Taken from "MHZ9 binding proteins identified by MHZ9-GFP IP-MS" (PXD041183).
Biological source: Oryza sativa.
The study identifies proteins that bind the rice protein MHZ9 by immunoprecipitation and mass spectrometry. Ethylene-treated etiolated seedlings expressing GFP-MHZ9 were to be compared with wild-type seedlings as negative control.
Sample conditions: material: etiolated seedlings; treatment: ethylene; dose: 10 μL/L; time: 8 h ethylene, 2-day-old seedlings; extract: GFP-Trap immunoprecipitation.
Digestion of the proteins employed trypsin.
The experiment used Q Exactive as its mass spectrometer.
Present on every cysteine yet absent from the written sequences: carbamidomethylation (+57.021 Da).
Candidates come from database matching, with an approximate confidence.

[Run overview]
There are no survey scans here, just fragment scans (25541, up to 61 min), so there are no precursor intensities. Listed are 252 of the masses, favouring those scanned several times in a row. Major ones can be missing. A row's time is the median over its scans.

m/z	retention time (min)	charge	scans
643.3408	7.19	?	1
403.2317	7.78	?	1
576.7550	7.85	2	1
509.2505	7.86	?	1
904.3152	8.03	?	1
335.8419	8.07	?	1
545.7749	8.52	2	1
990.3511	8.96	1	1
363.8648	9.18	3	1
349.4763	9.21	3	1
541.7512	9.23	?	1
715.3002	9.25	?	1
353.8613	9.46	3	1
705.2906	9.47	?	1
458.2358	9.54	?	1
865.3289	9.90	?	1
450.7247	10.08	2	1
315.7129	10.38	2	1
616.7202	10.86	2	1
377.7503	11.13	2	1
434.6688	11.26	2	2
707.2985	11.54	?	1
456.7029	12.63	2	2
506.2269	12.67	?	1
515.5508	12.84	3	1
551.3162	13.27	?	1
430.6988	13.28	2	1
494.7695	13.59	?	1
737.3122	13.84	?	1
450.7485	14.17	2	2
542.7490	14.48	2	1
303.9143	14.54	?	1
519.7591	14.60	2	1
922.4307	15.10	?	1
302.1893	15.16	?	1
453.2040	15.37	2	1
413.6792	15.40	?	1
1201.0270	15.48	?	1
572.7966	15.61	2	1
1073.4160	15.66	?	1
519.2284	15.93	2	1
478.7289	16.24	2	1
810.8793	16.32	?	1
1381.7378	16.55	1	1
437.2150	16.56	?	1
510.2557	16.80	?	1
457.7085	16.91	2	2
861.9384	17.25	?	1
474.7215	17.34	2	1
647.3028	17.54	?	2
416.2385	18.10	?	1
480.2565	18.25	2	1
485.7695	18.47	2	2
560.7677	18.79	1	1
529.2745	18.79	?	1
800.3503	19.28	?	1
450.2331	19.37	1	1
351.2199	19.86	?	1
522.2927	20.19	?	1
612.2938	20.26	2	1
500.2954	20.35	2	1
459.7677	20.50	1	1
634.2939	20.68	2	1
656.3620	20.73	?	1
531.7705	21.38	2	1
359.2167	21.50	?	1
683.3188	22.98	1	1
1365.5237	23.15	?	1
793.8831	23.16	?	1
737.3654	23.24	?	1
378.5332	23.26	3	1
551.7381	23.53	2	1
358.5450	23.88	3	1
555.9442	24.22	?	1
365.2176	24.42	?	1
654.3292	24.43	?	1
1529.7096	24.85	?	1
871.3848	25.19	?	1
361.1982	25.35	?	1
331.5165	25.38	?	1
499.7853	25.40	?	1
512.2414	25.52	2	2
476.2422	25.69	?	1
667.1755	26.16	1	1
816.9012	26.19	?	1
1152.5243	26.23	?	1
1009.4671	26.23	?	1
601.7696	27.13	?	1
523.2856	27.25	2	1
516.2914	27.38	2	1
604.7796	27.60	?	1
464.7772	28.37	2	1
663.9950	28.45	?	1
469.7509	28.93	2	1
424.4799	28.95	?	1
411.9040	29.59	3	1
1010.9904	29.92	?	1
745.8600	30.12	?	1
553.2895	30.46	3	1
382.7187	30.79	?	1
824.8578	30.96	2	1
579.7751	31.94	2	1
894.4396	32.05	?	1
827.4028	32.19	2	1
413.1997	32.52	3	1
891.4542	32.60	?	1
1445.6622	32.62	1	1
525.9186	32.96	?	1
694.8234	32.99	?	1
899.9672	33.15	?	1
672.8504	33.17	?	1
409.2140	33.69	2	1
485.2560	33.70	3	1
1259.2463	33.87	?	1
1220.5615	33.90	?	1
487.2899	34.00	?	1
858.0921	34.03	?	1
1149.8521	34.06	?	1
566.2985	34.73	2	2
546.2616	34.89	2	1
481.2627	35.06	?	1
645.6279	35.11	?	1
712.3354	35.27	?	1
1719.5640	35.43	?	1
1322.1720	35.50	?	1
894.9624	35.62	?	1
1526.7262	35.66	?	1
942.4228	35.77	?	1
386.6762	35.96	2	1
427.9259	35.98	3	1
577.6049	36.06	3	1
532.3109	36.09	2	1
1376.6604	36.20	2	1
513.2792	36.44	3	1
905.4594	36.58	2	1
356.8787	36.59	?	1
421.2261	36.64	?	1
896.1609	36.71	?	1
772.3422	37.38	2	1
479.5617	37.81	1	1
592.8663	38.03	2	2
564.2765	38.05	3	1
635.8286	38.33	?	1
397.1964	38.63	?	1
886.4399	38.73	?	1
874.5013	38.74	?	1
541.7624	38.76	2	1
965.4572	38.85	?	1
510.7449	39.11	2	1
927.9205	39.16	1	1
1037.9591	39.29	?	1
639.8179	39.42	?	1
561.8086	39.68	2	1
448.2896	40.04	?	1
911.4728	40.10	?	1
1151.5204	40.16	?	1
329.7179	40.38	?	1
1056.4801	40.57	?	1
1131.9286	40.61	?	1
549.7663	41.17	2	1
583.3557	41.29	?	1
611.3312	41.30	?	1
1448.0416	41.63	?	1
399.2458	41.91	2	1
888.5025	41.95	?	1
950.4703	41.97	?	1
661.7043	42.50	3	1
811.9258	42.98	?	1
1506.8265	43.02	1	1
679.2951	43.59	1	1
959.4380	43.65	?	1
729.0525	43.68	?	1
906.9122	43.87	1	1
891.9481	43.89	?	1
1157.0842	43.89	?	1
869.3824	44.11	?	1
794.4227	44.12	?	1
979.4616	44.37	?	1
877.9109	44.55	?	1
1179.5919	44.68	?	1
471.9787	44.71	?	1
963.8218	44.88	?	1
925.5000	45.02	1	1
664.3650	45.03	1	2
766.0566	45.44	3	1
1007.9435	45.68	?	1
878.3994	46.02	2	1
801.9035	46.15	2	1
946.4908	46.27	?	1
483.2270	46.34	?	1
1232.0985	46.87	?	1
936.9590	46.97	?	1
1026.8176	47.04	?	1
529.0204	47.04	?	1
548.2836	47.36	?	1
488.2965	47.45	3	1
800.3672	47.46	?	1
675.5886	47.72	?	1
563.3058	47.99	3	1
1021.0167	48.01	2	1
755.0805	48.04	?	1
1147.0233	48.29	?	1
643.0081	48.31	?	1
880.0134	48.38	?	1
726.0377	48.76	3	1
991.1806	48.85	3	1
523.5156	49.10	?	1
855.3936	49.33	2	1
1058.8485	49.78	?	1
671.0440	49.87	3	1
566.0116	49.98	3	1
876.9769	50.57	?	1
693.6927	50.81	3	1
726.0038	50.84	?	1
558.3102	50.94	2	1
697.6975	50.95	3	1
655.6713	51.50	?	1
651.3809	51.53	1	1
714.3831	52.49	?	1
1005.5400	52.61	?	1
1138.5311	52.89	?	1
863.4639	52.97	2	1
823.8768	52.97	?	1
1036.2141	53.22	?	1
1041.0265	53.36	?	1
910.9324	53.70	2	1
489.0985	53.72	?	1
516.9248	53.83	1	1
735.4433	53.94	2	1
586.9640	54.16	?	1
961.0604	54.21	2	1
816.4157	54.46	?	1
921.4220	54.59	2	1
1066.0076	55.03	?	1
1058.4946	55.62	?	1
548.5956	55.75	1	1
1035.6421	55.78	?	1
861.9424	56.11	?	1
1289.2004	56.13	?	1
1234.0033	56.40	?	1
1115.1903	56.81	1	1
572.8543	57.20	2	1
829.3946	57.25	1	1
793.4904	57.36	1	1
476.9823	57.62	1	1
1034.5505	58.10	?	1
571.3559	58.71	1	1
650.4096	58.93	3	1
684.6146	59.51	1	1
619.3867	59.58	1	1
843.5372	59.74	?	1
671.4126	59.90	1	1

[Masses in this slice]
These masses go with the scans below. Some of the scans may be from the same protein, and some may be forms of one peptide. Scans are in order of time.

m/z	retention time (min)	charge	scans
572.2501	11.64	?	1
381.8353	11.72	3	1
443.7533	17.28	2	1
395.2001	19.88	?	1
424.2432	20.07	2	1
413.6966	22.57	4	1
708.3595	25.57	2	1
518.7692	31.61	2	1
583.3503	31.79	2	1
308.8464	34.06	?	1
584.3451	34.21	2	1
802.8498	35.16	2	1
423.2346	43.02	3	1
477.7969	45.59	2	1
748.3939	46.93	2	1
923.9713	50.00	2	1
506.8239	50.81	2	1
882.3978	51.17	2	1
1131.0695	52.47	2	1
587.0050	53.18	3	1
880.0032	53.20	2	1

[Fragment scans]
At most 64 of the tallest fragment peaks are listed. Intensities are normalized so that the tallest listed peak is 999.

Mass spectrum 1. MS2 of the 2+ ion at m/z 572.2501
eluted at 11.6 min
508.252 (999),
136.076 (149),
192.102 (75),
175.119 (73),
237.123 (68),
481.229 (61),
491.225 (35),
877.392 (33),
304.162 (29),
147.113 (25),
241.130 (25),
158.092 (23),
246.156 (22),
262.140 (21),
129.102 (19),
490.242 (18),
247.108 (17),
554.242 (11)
Peptide matches: {"ETIEDHDER": 0.90}
Source protein: 60 kDa chaperonin alpha subunit (LOC_Os12g17910, Q2QU06)
Assigned peaks:
y1-NH3: 158.092
y1: 175.119
y2: 304.162

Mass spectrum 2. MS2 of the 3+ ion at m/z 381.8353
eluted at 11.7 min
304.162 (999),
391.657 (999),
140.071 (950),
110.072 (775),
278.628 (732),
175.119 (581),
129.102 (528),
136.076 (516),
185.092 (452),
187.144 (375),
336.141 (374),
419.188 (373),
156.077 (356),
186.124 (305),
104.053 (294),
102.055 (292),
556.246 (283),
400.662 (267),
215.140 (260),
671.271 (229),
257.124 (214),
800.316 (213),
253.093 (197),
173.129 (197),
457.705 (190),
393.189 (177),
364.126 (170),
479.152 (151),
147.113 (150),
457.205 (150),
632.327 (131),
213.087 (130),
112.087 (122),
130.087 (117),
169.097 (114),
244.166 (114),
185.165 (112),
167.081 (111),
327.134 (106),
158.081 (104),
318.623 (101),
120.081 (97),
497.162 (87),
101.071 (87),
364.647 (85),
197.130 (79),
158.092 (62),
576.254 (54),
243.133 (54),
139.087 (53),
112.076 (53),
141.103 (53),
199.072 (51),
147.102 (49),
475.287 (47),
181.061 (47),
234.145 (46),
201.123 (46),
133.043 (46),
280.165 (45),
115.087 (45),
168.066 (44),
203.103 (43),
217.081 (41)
Peptide matches: {"ETIEDHDER": 0.99}
Source protein: 60 kDa chaperonin alpha subunit (LOC_Os12g17910, Q2QU06)
Assigned peaks:
a1: 102.055
imm H: 110.072
imm R-NH3: 112.087
y1-NH3: 158.092
y1: 175.119
internal-TI-CO: 187.144
internal-TI-H2O: 197.130
a2: 203.103
b2-H2O: 213.087
internal-TI: 215.140
internal-IE: 243.133
internal-DH: 253.093
y4++: 278.628
y2: 304.162
y5-H2O++: 327.134
y5++: 336.141
y6-H2O++: 391.657
y6++: 400.662
y3: 419.188
y7++: 457.205
internal-EDHD: 497.162
y4: 556.246
y5: 671.271
y6: 800.316

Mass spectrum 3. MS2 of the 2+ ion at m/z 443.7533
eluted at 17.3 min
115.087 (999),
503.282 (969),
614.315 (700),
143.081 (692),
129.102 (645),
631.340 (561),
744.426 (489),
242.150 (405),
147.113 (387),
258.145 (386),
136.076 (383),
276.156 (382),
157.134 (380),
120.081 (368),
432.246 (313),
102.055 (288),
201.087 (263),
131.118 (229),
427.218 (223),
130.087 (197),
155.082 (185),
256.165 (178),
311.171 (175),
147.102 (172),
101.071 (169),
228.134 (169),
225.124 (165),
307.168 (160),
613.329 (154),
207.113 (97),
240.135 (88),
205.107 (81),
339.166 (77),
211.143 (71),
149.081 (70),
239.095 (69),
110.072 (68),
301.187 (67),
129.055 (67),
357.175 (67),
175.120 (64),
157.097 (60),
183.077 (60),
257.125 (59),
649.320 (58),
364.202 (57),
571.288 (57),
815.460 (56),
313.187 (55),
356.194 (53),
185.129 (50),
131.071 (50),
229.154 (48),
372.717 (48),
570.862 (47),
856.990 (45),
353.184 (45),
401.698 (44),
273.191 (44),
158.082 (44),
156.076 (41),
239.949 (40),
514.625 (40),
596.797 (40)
Peptide matches: {"AALQAGVEK": 0.99}
Source protein: 60 kDa chaperonin alpha subunit (LOC_Os12g17910, Q2QU06)
Assigned peaks:
imm Q: 101.071
imm E: 102.055
a2: 115.087
y1-H2O: 129.102
y1-NH3: 130.087
b2: 143.081
y1: 147.113
internal-GV: 157.097
internal-AL-CO: 157.134
internal-AL: 185.129
internal-AGV: 228.134
internal-LQ: 242.150
b3: 256.165
internal-QAG: 257.125
y2-H2O: 258.145
y2: 276.156
y6-H2O++: 307.168
internal-ALQ: 313.187
internal-QAGV: 356.194
internal-AGVE: 357.175
y7-NH3++: 364.202
y7++: 372.717
y4: 432.246
y5: 503.282
y6-H2O: 613.329
y6-NH3: 614.315
y6: 631.340
y7: 744.426
y8: 815.460

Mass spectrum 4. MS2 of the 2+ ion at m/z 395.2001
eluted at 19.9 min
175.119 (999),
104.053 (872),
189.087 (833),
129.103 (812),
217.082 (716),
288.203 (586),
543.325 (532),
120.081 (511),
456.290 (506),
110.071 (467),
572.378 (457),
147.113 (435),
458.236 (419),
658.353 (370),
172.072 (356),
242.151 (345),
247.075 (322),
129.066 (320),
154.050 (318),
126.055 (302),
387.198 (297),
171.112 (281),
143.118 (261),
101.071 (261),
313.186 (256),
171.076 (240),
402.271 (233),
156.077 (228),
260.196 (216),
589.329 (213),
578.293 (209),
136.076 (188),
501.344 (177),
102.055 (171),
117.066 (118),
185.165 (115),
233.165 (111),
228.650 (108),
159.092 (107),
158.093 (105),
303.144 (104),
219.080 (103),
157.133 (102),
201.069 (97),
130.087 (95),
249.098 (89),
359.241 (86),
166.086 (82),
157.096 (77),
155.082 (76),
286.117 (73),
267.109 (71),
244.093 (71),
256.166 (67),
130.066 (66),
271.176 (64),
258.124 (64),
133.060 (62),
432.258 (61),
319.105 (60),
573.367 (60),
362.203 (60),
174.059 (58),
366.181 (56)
Peptide matches: {"MDSPAIR": 0.99}
Source protein: Os02g0123500 protein (Os02g0123500, A0A0P0VED3)
Assigned peaks:
imm M: 104.053
y1-NH3: 158.093
y1: 175.119
a2: 219.080
y4++: 228.650
b2: 247.075
y2-NH3: 271.176
y2: 288.203
y3: 359.241
y4: 456.290
y5: 543.325
y6: 658.353

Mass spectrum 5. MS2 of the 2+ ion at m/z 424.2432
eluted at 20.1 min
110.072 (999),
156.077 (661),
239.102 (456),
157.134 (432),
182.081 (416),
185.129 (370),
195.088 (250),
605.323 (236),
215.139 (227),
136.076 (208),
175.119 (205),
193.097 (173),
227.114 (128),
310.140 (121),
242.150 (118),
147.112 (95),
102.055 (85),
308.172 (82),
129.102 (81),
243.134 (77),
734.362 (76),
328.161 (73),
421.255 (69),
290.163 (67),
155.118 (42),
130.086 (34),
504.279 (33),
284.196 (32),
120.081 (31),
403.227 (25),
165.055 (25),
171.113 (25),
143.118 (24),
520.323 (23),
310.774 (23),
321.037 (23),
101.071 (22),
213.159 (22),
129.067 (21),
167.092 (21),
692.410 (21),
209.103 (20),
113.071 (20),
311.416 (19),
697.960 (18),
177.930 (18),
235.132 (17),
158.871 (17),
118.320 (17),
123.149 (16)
Peptide matches: {"HGILVTAH": 0.99}
Source protein: Os02g0123500 protein (Os02g0123500, A0A0P0VED3)
Assigned peaks:
imm H: 110.072
y1: 156.077
a2: 167.092
b2: 195.088
y2-H2O: 209.103
y2: 227.114
internal-GIL: 284.196
b3-H2O: 290.163
b3: 308.172
y3: 328.161
b4: 421.255
b5: 520.323
b7: 692.410

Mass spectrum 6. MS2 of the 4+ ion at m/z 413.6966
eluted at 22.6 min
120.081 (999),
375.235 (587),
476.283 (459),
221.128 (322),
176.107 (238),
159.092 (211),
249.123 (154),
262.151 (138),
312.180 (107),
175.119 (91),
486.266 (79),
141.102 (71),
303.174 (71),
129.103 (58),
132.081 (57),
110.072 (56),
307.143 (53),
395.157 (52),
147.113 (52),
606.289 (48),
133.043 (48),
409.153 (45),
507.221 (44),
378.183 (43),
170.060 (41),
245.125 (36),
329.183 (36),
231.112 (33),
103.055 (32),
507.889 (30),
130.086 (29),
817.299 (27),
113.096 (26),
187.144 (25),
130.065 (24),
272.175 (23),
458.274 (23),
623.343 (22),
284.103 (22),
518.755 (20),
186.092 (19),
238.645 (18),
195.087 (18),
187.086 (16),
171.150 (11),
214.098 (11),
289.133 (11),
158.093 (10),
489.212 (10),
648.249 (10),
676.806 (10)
Peptide matches: {"LWNSDHGHVVEACK": 0.90}
Source protein: Os02g0123500 protein (Os02g0123500, A0A0P0VED3)
Assigned peaks:
imm H: 110.072
y1-H2O: 129.103
y1-NH3: 130.086
imm C(cam): 133.043
y1: 147.113
imm W: 159.092
a2: 272.175
y2-H2O: 289.133
y2: 307.143
y3: 378.183
y4-H2O: 489.212
y4: 507.221
y9++: 518.755
y5: 606.289
y12++: 676.806

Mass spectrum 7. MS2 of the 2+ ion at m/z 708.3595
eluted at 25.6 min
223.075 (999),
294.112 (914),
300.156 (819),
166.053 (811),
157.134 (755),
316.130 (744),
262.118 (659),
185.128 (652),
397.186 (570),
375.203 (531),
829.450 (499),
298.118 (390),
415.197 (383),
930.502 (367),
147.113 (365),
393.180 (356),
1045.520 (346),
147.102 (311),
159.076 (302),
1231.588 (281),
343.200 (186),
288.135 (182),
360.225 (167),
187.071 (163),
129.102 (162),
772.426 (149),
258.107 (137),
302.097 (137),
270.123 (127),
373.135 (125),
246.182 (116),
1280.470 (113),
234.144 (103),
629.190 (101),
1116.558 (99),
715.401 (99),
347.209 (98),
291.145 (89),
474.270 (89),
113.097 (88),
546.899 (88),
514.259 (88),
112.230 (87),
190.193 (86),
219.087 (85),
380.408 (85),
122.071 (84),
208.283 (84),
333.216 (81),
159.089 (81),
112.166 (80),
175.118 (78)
Peptide matches: {"IADADTGGGNALNVK": 0.99}
Source protein: Carboxyvinyl-carboxyphosphonate phosphorylmutase, putative, expressed (LOC_Os12g08760, Q2QWN6)
Assigned peaks:
y1-H2O: 129.102
y1: 147.113
a2: 157.134
b2: 185.128
y2: 246.182
internal-ADA: 258.107
b3: 300.156
internal-DAD: 302.097
y3-NH3: 343.200
y3: 360.225
internal-ADAD: 373.135
y11-H2O++: 514.259
y7: 715.401
y8: 772.426
y9: 829.450
y10: 930.502
y11: 1045.520
y12: 1116.558
y13: 1231.588

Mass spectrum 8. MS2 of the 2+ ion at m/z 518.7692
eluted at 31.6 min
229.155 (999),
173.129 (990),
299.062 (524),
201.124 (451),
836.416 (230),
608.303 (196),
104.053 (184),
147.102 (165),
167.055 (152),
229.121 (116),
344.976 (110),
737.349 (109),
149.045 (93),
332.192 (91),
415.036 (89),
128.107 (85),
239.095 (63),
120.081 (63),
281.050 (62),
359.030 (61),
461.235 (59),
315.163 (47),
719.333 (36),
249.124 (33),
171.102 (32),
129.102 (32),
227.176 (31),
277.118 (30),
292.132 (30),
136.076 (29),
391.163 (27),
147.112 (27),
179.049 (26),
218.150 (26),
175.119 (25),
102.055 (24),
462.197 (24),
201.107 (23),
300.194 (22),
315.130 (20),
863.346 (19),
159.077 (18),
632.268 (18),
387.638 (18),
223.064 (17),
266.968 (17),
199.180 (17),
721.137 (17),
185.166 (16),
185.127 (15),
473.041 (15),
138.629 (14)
Peptide matches: {"SIVEFENAK": 0.99}
Source protein: 60 kDa chaperonin alpha subunit (LOC_Os12g17910, Q2QU06)
Assigned peaks:
imm E: 102.055
imm F: 120.081
y1-H2O: 129.102
y1: 147.112
a2: 173.129
b2: 201.124
y2: 218.150
internal-EF-CO: 249.124
internal-EF: 277.118
b3: 300.194
internal-ENA: 315.130
y3-NH3: 315.163
y3: 332.192
internal-FEN: 391.163
y4: 461.235
internal-FENA: 462.197
y5: 608.303
y6-H2O: 719.333
y6: 737.349
y7: 836.416

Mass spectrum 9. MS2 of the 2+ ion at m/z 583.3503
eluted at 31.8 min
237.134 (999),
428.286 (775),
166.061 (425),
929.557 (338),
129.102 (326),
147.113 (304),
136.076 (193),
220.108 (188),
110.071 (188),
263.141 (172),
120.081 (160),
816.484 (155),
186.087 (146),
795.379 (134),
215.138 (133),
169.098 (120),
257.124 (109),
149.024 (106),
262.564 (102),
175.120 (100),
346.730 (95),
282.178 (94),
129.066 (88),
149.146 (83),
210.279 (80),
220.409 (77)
Peptide matches: {"VHLSTTVPAIK": 0.90}
Source protein: 60 kDa chaperonin alpha subunit (LOC_Os12g17910, Q2QU06)
Assigned peaks:
imm H: 110.071
y1-H2O: 129.102
y1: 147.113
internal-PA: 169.098
b2: 237.134
internal-PAI: 282.178
y4: 428.286
y8: 816.484
y9: 929.557

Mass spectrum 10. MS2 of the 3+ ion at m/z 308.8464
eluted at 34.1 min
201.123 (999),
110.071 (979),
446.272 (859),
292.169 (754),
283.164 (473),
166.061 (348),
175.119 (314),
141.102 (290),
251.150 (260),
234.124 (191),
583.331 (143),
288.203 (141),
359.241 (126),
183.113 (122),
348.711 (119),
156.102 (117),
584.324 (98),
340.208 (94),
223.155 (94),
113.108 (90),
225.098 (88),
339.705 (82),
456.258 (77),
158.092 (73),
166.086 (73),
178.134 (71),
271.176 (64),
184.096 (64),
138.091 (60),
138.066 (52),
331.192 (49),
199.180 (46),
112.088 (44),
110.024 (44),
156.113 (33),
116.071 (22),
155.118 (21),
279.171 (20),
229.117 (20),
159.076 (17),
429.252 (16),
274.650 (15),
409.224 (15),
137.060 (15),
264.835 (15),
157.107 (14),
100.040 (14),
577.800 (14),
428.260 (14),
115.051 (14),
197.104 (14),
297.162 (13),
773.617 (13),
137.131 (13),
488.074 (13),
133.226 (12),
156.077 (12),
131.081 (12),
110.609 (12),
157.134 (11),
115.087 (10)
Peptide matches: {"DLIHSALR": 0.99}
Source protein: Os02g0123500 protein (Os02g0123500, A0A0P0VED3)
Assigned peaks:
imm H: 110.071
imm R-NH3: 112.088
internal-SA-CO: 131.081
y1-H2O: 157.107
y1-NH3: 158.092
internal-SA: 159.076
y1: 175.119
internal-HS-CO: 197.104
a2: 201.123
internal-IH-CO: 223.155
internal-HS: 225.098
b2: 229.117
internal-IH: 251.150
y2-NH3: 271.176
y5-H2O++: 283.164
y2: 288.203
y5++: 292.169
y6-H2O++: 339.705
y6++: 348.711
y3: 359.241
y4-H2O: 428.260
y4: 446.272
y5: 583.331

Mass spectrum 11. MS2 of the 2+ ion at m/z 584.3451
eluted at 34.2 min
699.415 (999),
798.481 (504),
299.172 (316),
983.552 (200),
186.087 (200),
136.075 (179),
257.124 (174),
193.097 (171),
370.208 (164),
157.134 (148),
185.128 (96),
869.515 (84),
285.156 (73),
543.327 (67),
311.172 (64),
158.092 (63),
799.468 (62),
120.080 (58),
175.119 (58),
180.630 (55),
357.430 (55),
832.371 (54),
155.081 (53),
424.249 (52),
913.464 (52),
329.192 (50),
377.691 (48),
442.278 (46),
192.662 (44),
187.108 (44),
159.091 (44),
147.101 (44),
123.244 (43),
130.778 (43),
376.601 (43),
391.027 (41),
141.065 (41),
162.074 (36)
Peptide matches: {"LANAVGVTLGPR": 0.99}
Source protein: 60 kDa chaperonin alpha subunit (LOC_Os12g17910, Q2QU06)
Assigned peaks:
internal-GP: 155.081
a2: 157.134
y1-NH3: 158.092
y1: 175.119
b2: 185.128
internal-AN: 186.087
internal-ANA: 257.124
internal-NAV: 285.156
b3: 299.172
y3: 329.192
b4: 370.208
y4: 442.278
y5: 543.327
y7: 699.415
y8: 798.481
y9: 869.515
y10: 983.552

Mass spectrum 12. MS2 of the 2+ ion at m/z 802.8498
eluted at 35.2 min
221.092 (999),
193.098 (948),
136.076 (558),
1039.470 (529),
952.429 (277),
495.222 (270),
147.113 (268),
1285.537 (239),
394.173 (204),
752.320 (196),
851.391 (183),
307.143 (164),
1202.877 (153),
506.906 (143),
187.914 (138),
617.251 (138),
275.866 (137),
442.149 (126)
Peptide matches: {"GYVDMSTVDAATSCK": 0.99}
Source protein: Gamma hydroxybutyrate dehydrogenase-like protein (Os02g0562700, Q84VC8)
Assigned peaks:
imm Y: 136.076
y1: 147.113
a2: 193.098
b2: 221.092
y2: 307.143
y3: 394.173
y4: 495.222
y7: 752.320
y8: 851.391
y9: 952.429
y10: 1039.470
y12: 1285.537

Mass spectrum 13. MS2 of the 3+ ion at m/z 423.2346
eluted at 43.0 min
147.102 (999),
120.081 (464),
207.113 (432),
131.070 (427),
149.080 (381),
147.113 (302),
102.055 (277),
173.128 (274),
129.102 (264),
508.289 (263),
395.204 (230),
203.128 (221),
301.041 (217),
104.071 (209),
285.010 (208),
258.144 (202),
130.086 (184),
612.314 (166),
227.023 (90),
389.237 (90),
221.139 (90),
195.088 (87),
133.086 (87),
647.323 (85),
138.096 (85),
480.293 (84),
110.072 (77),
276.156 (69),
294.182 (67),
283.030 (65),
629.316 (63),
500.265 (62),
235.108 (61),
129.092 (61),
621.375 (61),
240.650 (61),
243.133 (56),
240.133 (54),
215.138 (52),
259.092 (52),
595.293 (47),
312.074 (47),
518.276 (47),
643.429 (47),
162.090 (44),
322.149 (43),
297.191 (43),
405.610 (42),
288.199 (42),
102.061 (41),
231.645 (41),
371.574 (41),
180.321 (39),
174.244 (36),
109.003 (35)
Peptide matches: {"TVHGLIEELEK": 0.99}
Source protein: 60 kDa chaperonin alpha subunit (LOC_Os12g17910, Q2QU06)
Assigned peaks:
imm E: 102.055
imm H: 110.072
y1-H2O: 129.102
y1-NH3: 130.086
y1: 147.113
a2: 173.128
y2-H2O: 258.144
y2: 276.156
y3: 389.237
b4: 395.204
a5: 480.293
y4-H2O: 500.265
b5: 508.289
y4: 518.276
b6: 621.375
y5-H2O: 629.316
y5: 647.323

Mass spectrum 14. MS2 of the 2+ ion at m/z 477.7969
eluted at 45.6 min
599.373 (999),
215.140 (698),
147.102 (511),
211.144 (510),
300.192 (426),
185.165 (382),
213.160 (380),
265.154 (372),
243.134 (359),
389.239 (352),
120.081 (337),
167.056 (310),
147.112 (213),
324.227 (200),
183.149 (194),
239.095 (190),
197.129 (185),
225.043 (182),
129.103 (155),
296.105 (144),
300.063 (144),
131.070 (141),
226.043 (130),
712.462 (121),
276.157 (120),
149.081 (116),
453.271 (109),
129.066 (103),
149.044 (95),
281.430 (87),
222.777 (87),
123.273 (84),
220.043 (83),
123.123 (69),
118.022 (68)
Peptide matches: {"EILPILEK": 0.99}
Source protein: 60 kDa chaperonin alpha subunit (LOC_Os12g17910, Q2QU06)
Assigned peaks:
y1-H2O: 129.103
y1: 147.112
a2: 215.140
b2: 243.134
y2: 276.157
y5++: 300.192
internal-ILP: 324.227
y3: 389.239
b4: 453.271
y5: 599.373
y6: 712.462

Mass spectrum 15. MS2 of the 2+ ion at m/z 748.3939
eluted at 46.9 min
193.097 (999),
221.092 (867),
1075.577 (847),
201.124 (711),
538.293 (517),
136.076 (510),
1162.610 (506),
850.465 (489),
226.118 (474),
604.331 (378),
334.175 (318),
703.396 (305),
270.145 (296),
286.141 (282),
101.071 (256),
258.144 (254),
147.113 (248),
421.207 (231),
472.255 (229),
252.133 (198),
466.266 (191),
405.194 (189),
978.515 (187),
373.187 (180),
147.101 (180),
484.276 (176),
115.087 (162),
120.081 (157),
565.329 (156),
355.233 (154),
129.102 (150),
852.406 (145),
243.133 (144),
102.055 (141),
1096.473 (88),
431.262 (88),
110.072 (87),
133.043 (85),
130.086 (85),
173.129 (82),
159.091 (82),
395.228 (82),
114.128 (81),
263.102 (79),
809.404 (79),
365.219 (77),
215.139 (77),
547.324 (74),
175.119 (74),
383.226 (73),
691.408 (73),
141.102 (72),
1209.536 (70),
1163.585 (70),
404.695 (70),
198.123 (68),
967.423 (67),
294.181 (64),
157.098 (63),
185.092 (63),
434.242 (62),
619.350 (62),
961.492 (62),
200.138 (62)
Peptide matches: {"GYISPQFVTNLEK": 0.99}
Source protein: 60 kDa chaperonin alpha subunit (LOC_Os12g17910, Q2QU06)
Assigned peaks:
imm Q: 101.071
imm E: 102.055
imm F: 120.081
y1-H2O: 129.102
y1-NH3: 130.086
imm Y: 136.076
y1: 147.113
internal-SP-CO: 157.098
internal-IS-CO: 173.129
internal-SP: 185.092
a2: 193.097
internal-PQ-CO: 198.123
internal-IS: 201.124
internal-LE-CO: 215.139
b2: 221.092
internal-PQ: 226.118
internal-LE: 243.133
y2-H2O: 258.144
b3: 334.175
internal-PQF: 373.187
b4: 421.207
internal-PQFV: 472.255
y9++: 538.293
y5: 604.331
y6: 703.396
y7: 850.465
y8-NH3: 961.492
y8: 978.515
y9: 1075.577
y10: 1162.610

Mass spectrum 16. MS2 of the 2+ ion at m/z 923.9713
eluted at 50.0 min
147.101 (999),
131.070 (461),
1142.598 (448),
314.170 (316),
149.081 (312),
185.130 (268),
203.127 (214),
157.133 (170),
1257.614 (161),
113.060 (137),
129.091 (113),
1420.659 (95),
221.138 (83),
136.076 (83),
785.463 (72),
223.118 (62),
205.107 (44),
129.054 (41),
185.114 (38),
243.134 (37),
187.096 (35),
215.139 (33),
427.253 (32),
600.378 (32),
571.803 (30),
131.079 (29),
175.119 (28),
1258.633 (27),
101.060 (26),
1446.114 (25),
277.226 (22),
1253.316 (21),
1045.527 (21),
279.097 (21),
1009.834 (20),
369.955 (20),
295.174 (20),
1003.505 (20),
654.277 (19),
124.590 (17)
Peptide matches: {"AIELYDPMENAGAALIR": 0.99}
Source protein: 60 kDa chaperonin alpha subunit (LOC_Os12g17910, Q2QU06)
Assigned peaks:
imm Y: 136.076
a2: 157.133
y1: 175.119
b2: 185.130
b3: 314.170
b4: 427.253
y11++: 571.803
y6: 600.378
y8: 785.463
y10: 1045.527
y11: 1142.598
y12: 1257.614

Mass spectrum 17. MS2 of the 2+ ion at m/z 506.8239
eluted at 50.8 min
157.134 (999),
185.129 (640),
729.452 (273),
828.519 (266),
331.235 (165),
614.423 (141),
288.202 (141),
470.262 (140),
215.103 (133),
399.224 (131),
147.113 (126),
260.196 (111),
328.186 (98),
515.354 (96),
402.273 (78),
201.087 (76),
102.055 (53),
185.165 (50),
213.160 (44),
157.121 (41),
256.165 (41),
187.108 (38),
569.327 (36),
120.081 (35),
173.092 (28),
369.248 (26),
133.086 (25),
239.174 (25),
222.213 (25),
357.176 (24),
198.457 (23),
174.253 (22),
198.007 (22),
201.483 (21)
Peptide matches: {"ALVDVLAALK": 0.99}
Source protein: Carboxyvinyl-carboxyphosphonate phosphorylmutase, putative, expressed (LOC_Os12g08760, Q2QWN6)
Assigned peaks:
y1: 147.113
a2: 157.134
b2: 185.129
internal-LV-CO: 185.165
internal-VD-CO: 187.108
internal-LV: 213.160
internal-VD: 215.103
internal-LAA: 256.165
y2: 260.196
internal-LVD: 328.186
y3: 331.235
internal-LAAL: 369.248
b4: 399.224
y4: 402.273
y5: 515.354
y6: 614.423
y7: 729.452
y8: 828.519

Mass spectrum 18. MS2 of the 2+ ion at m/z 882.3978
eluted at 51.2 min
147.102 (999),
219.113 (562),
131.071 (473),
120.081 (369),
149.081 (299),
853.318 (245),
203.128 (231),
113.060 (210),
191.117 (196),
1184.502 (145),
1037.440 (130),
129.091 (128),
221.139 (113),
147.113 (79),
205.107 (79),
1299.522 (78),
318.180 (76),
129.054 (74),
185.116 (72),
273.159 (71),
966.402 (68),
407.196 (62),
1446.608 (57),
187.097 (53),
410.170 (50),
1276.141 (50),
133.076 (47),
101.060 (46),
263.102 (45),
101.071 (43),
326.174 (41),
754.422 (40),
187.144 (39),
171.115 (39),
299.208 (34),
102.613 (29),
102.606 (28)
Peptide matches: {"FAVFDFAISDEDMEK": 0.99}
Source protein: Os02g0123500 protein (Os02g0123500, A0A0P0VED3)
Assigned peaks:
imm F: 120.081
y1: 147.113
a2: 191.117
b2: 219.113
b3: 318.180
y3: 407.196
internal-FDF: 410.170
y7: 853.318
y8: 966.402
y9: 1037.440
y10: 1184.502
y11: 1299.522
y12: 1446.608

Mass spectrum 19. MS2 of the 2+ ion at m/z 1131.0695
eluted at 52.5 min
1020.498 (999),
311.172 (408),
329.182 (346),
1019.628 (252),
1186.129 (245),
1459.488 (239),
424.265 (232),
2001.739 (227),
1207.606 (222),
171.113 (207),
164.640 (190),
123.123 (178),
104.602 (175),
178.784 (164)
Peptide matches: {"AVASISAGNDELIGSMIADAIDK": 0.60, "another sequence or form": 0.40}
Source protein: 60 kDa chaperonin alpha subunit (LOC_Os12g17910, Q2QU06), if the peptide is right
Assigned peaks:
b2: 171.113
b4-H2O: 311.172
b4: 329.182
y10: 1020.498

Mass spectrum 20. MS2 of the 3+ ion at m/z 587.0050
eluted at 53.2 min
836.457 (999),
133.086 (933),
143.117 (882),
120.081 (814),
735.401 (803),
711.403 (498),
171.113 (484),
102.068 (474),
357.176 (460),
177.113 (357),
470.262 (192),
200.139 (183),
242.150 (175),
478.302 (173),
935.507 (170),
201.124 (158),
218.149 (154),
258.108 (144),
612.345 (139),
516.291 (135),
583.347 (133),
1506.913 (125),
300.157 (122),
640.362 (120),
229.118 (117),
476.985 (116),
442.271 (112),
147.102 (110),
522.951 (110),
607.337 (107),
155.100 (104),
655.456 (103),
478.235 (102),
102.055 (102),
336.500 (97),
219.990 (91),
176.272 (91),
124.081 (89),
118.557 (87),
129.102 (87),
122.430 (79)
Peptide matches: {"AVLQDIAIVTGAEFLAK": 0.99}
Source protein: 60 kDa chaperonin alpha subunit (LOC_Os12g17910, Q2QU06)
Assigned peaks:
imm E: 102.055
imm F: 120.081
y1-H2O: 129.102
a2: 143.117
b2: 171.113
y2-H2O: 200.139
y2-NH3: 201.124
y2: 218.149
internal-DI: 229.118
internal-LQ: 242.150
internal-GAE: 258.108
internal-LQD: 357.176
internal-LQDI: 470.262
y4: 478.302
y10-NH3++: 516.291
y5: 607.337
b6: 640.362
b7: 711.403
y7: 735.401
y8: 836.457
y9: 935.507

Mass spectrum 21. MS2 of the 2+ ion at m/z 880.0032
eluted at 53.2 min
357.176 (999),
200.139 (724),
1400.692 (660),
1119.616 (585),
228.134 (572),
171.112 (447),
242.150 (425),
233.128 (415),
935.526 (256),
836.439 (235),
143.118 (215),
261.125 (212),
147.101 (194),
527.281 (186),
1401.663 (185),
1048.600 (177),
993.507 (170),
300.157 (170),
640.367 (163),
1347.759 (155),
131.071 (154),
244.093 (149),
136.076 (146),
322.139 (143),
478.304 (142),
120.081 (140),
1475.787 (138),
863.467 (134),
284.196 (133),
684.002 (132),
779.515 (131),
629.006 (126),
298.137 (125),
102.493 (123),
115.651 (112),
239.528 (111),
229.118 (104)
The same neutral mass as scan 20, at another charge and at about the same time. The peaks in common include scan 20's b2, b6, y4, y8 and y9.
Peptide matches: {"AVLQDIAIVTGAEFLAK": 0.99}
Source protein: 60 kDa chaperonin alpha subunit (LOC_Os12g17910, Q2QU06)
Assigned peaks:
imm F: 120.081
a2: 143.118
b2: 171.112
y2-H2O: 200.139
b3: 284.196
internal-DIA: 300.157
internal-LQD: 357.176
y4: 478.304
b5: 527.281
b6: 640.367
y8: 836.439
y9: 935.526
y10: 1048.600
y13: 1347.759
y14: 1475.787

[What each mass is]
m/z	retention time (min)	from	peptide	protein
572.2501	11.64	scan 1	ETIEDHDER	60 kDa chaperonin alpha subunit (Q2QU06)
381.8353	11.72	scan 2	ETIEDHDER	60 kDa chaperonin alpha subunit (Q2QU06)
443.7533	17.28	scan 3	AALQAGVEK	60 kDa chaperonin alpha subunit (Q2QU06)
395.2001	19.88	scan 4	MDSPAIR	Os02g0123500 protein (A0A0P0VED3)
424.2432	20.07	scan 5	HGILVTAH	Os02g0123500 protein (A0A0P0VED3)
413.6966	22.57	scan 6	LWNSDHGHVVEACK	Os02g0123500 protein (A0A0P0VED3)
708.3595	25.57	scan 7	IADADTGGGNALNVK	Carboxyvinyl-carboxyphosphonate phosphorylmutase, putative, expressed (Q2QWN6)
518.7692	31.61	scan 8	SIVEFENAK	60 kDa chaperonin alpha subunit (Q2QU06)
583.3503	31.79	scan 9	VHLSTTVPAIK	60 kDa chaperonin alpha subunit (Q2QU06)
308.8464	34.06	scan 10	DLIHSALR	Os02g0123500 protein (A0A0P0VED3)
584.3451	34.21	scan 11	LANAVGVTLGPR	60 kDa chaperonin alpha subunit (Q2QU06)
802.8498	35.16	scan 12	GYVDMSTVDAATSCK	Gamma hydroxybutyrate dehydrogenase-like protein (Q84VC8)
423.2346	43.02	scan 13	TVHGLIEELEK	60 kDa chaperonin alpha subunit (Q2QU06)
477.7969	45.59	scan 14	EILPILEK	60 kDa chaperonin alpha subunit (Q2QU06)
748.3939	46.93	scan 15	GYISPQFVTNLEK	60 kDa chaperonin alpha subunit (Q2QU06)
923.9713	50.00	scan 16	AIELYDPMENAGAALIR	60 kDa chaperonin alpha subunit (Q2QU06)
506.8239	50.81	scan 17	ALVDVLAALK	Carboxyvinyl-carboxyphosphonate phosphorylmutase, putative, expressed (Q2QWN6)
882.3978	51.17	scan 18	FAVFDFAISDEDMEK	Os02g0123500 protein (A0A0P0VED3)
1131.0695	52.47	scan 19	AVASISAGNDELIGSMIADAIDK (uncertain)	60 kDa chaperonin alpha subunit (Q2QU06), if the peptide is right
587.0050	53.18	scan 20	AVLQDIAIVTGAEFLAK	60 kDa chaperonin alpha subunit (Q2QU06)
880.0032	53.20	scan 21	AVLQDIAIVTGAEFLAK	60 kDa chaperonin alpha subunit (Q2QU06)

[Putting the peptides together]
- Scans 1, 2, 3, 8, 9, 11, 13, 14, 15, 16, 20 and 21: 10 peptides of 60 kDa chaperonin alpha subunit (LOC_Os12g17910, Q2QU06). These scans cover residues 50-70, 94-110, 158-168, 233-254, 267-274, 322-338 and 455-474 of its 578 residues. Scan 19 may belong here too.
- Scans 4, 5, 6, 10 and 18: 5 peptides of Os02g0123500 protein (Os02g0123500, A0A0P0VED3). These scans cover residues 87-101, 143-156, 267-274 and 338-352 of its 375 residues.
- Scans 7 and 17: 2 peptides of Carboxyvinyl-carboxyphosphonate phosphorylmutase, putative, expressed (LOC_Os12g08760, Q2QWN6). These scans cover residues 106-120 and 268-277 of its 356 residues.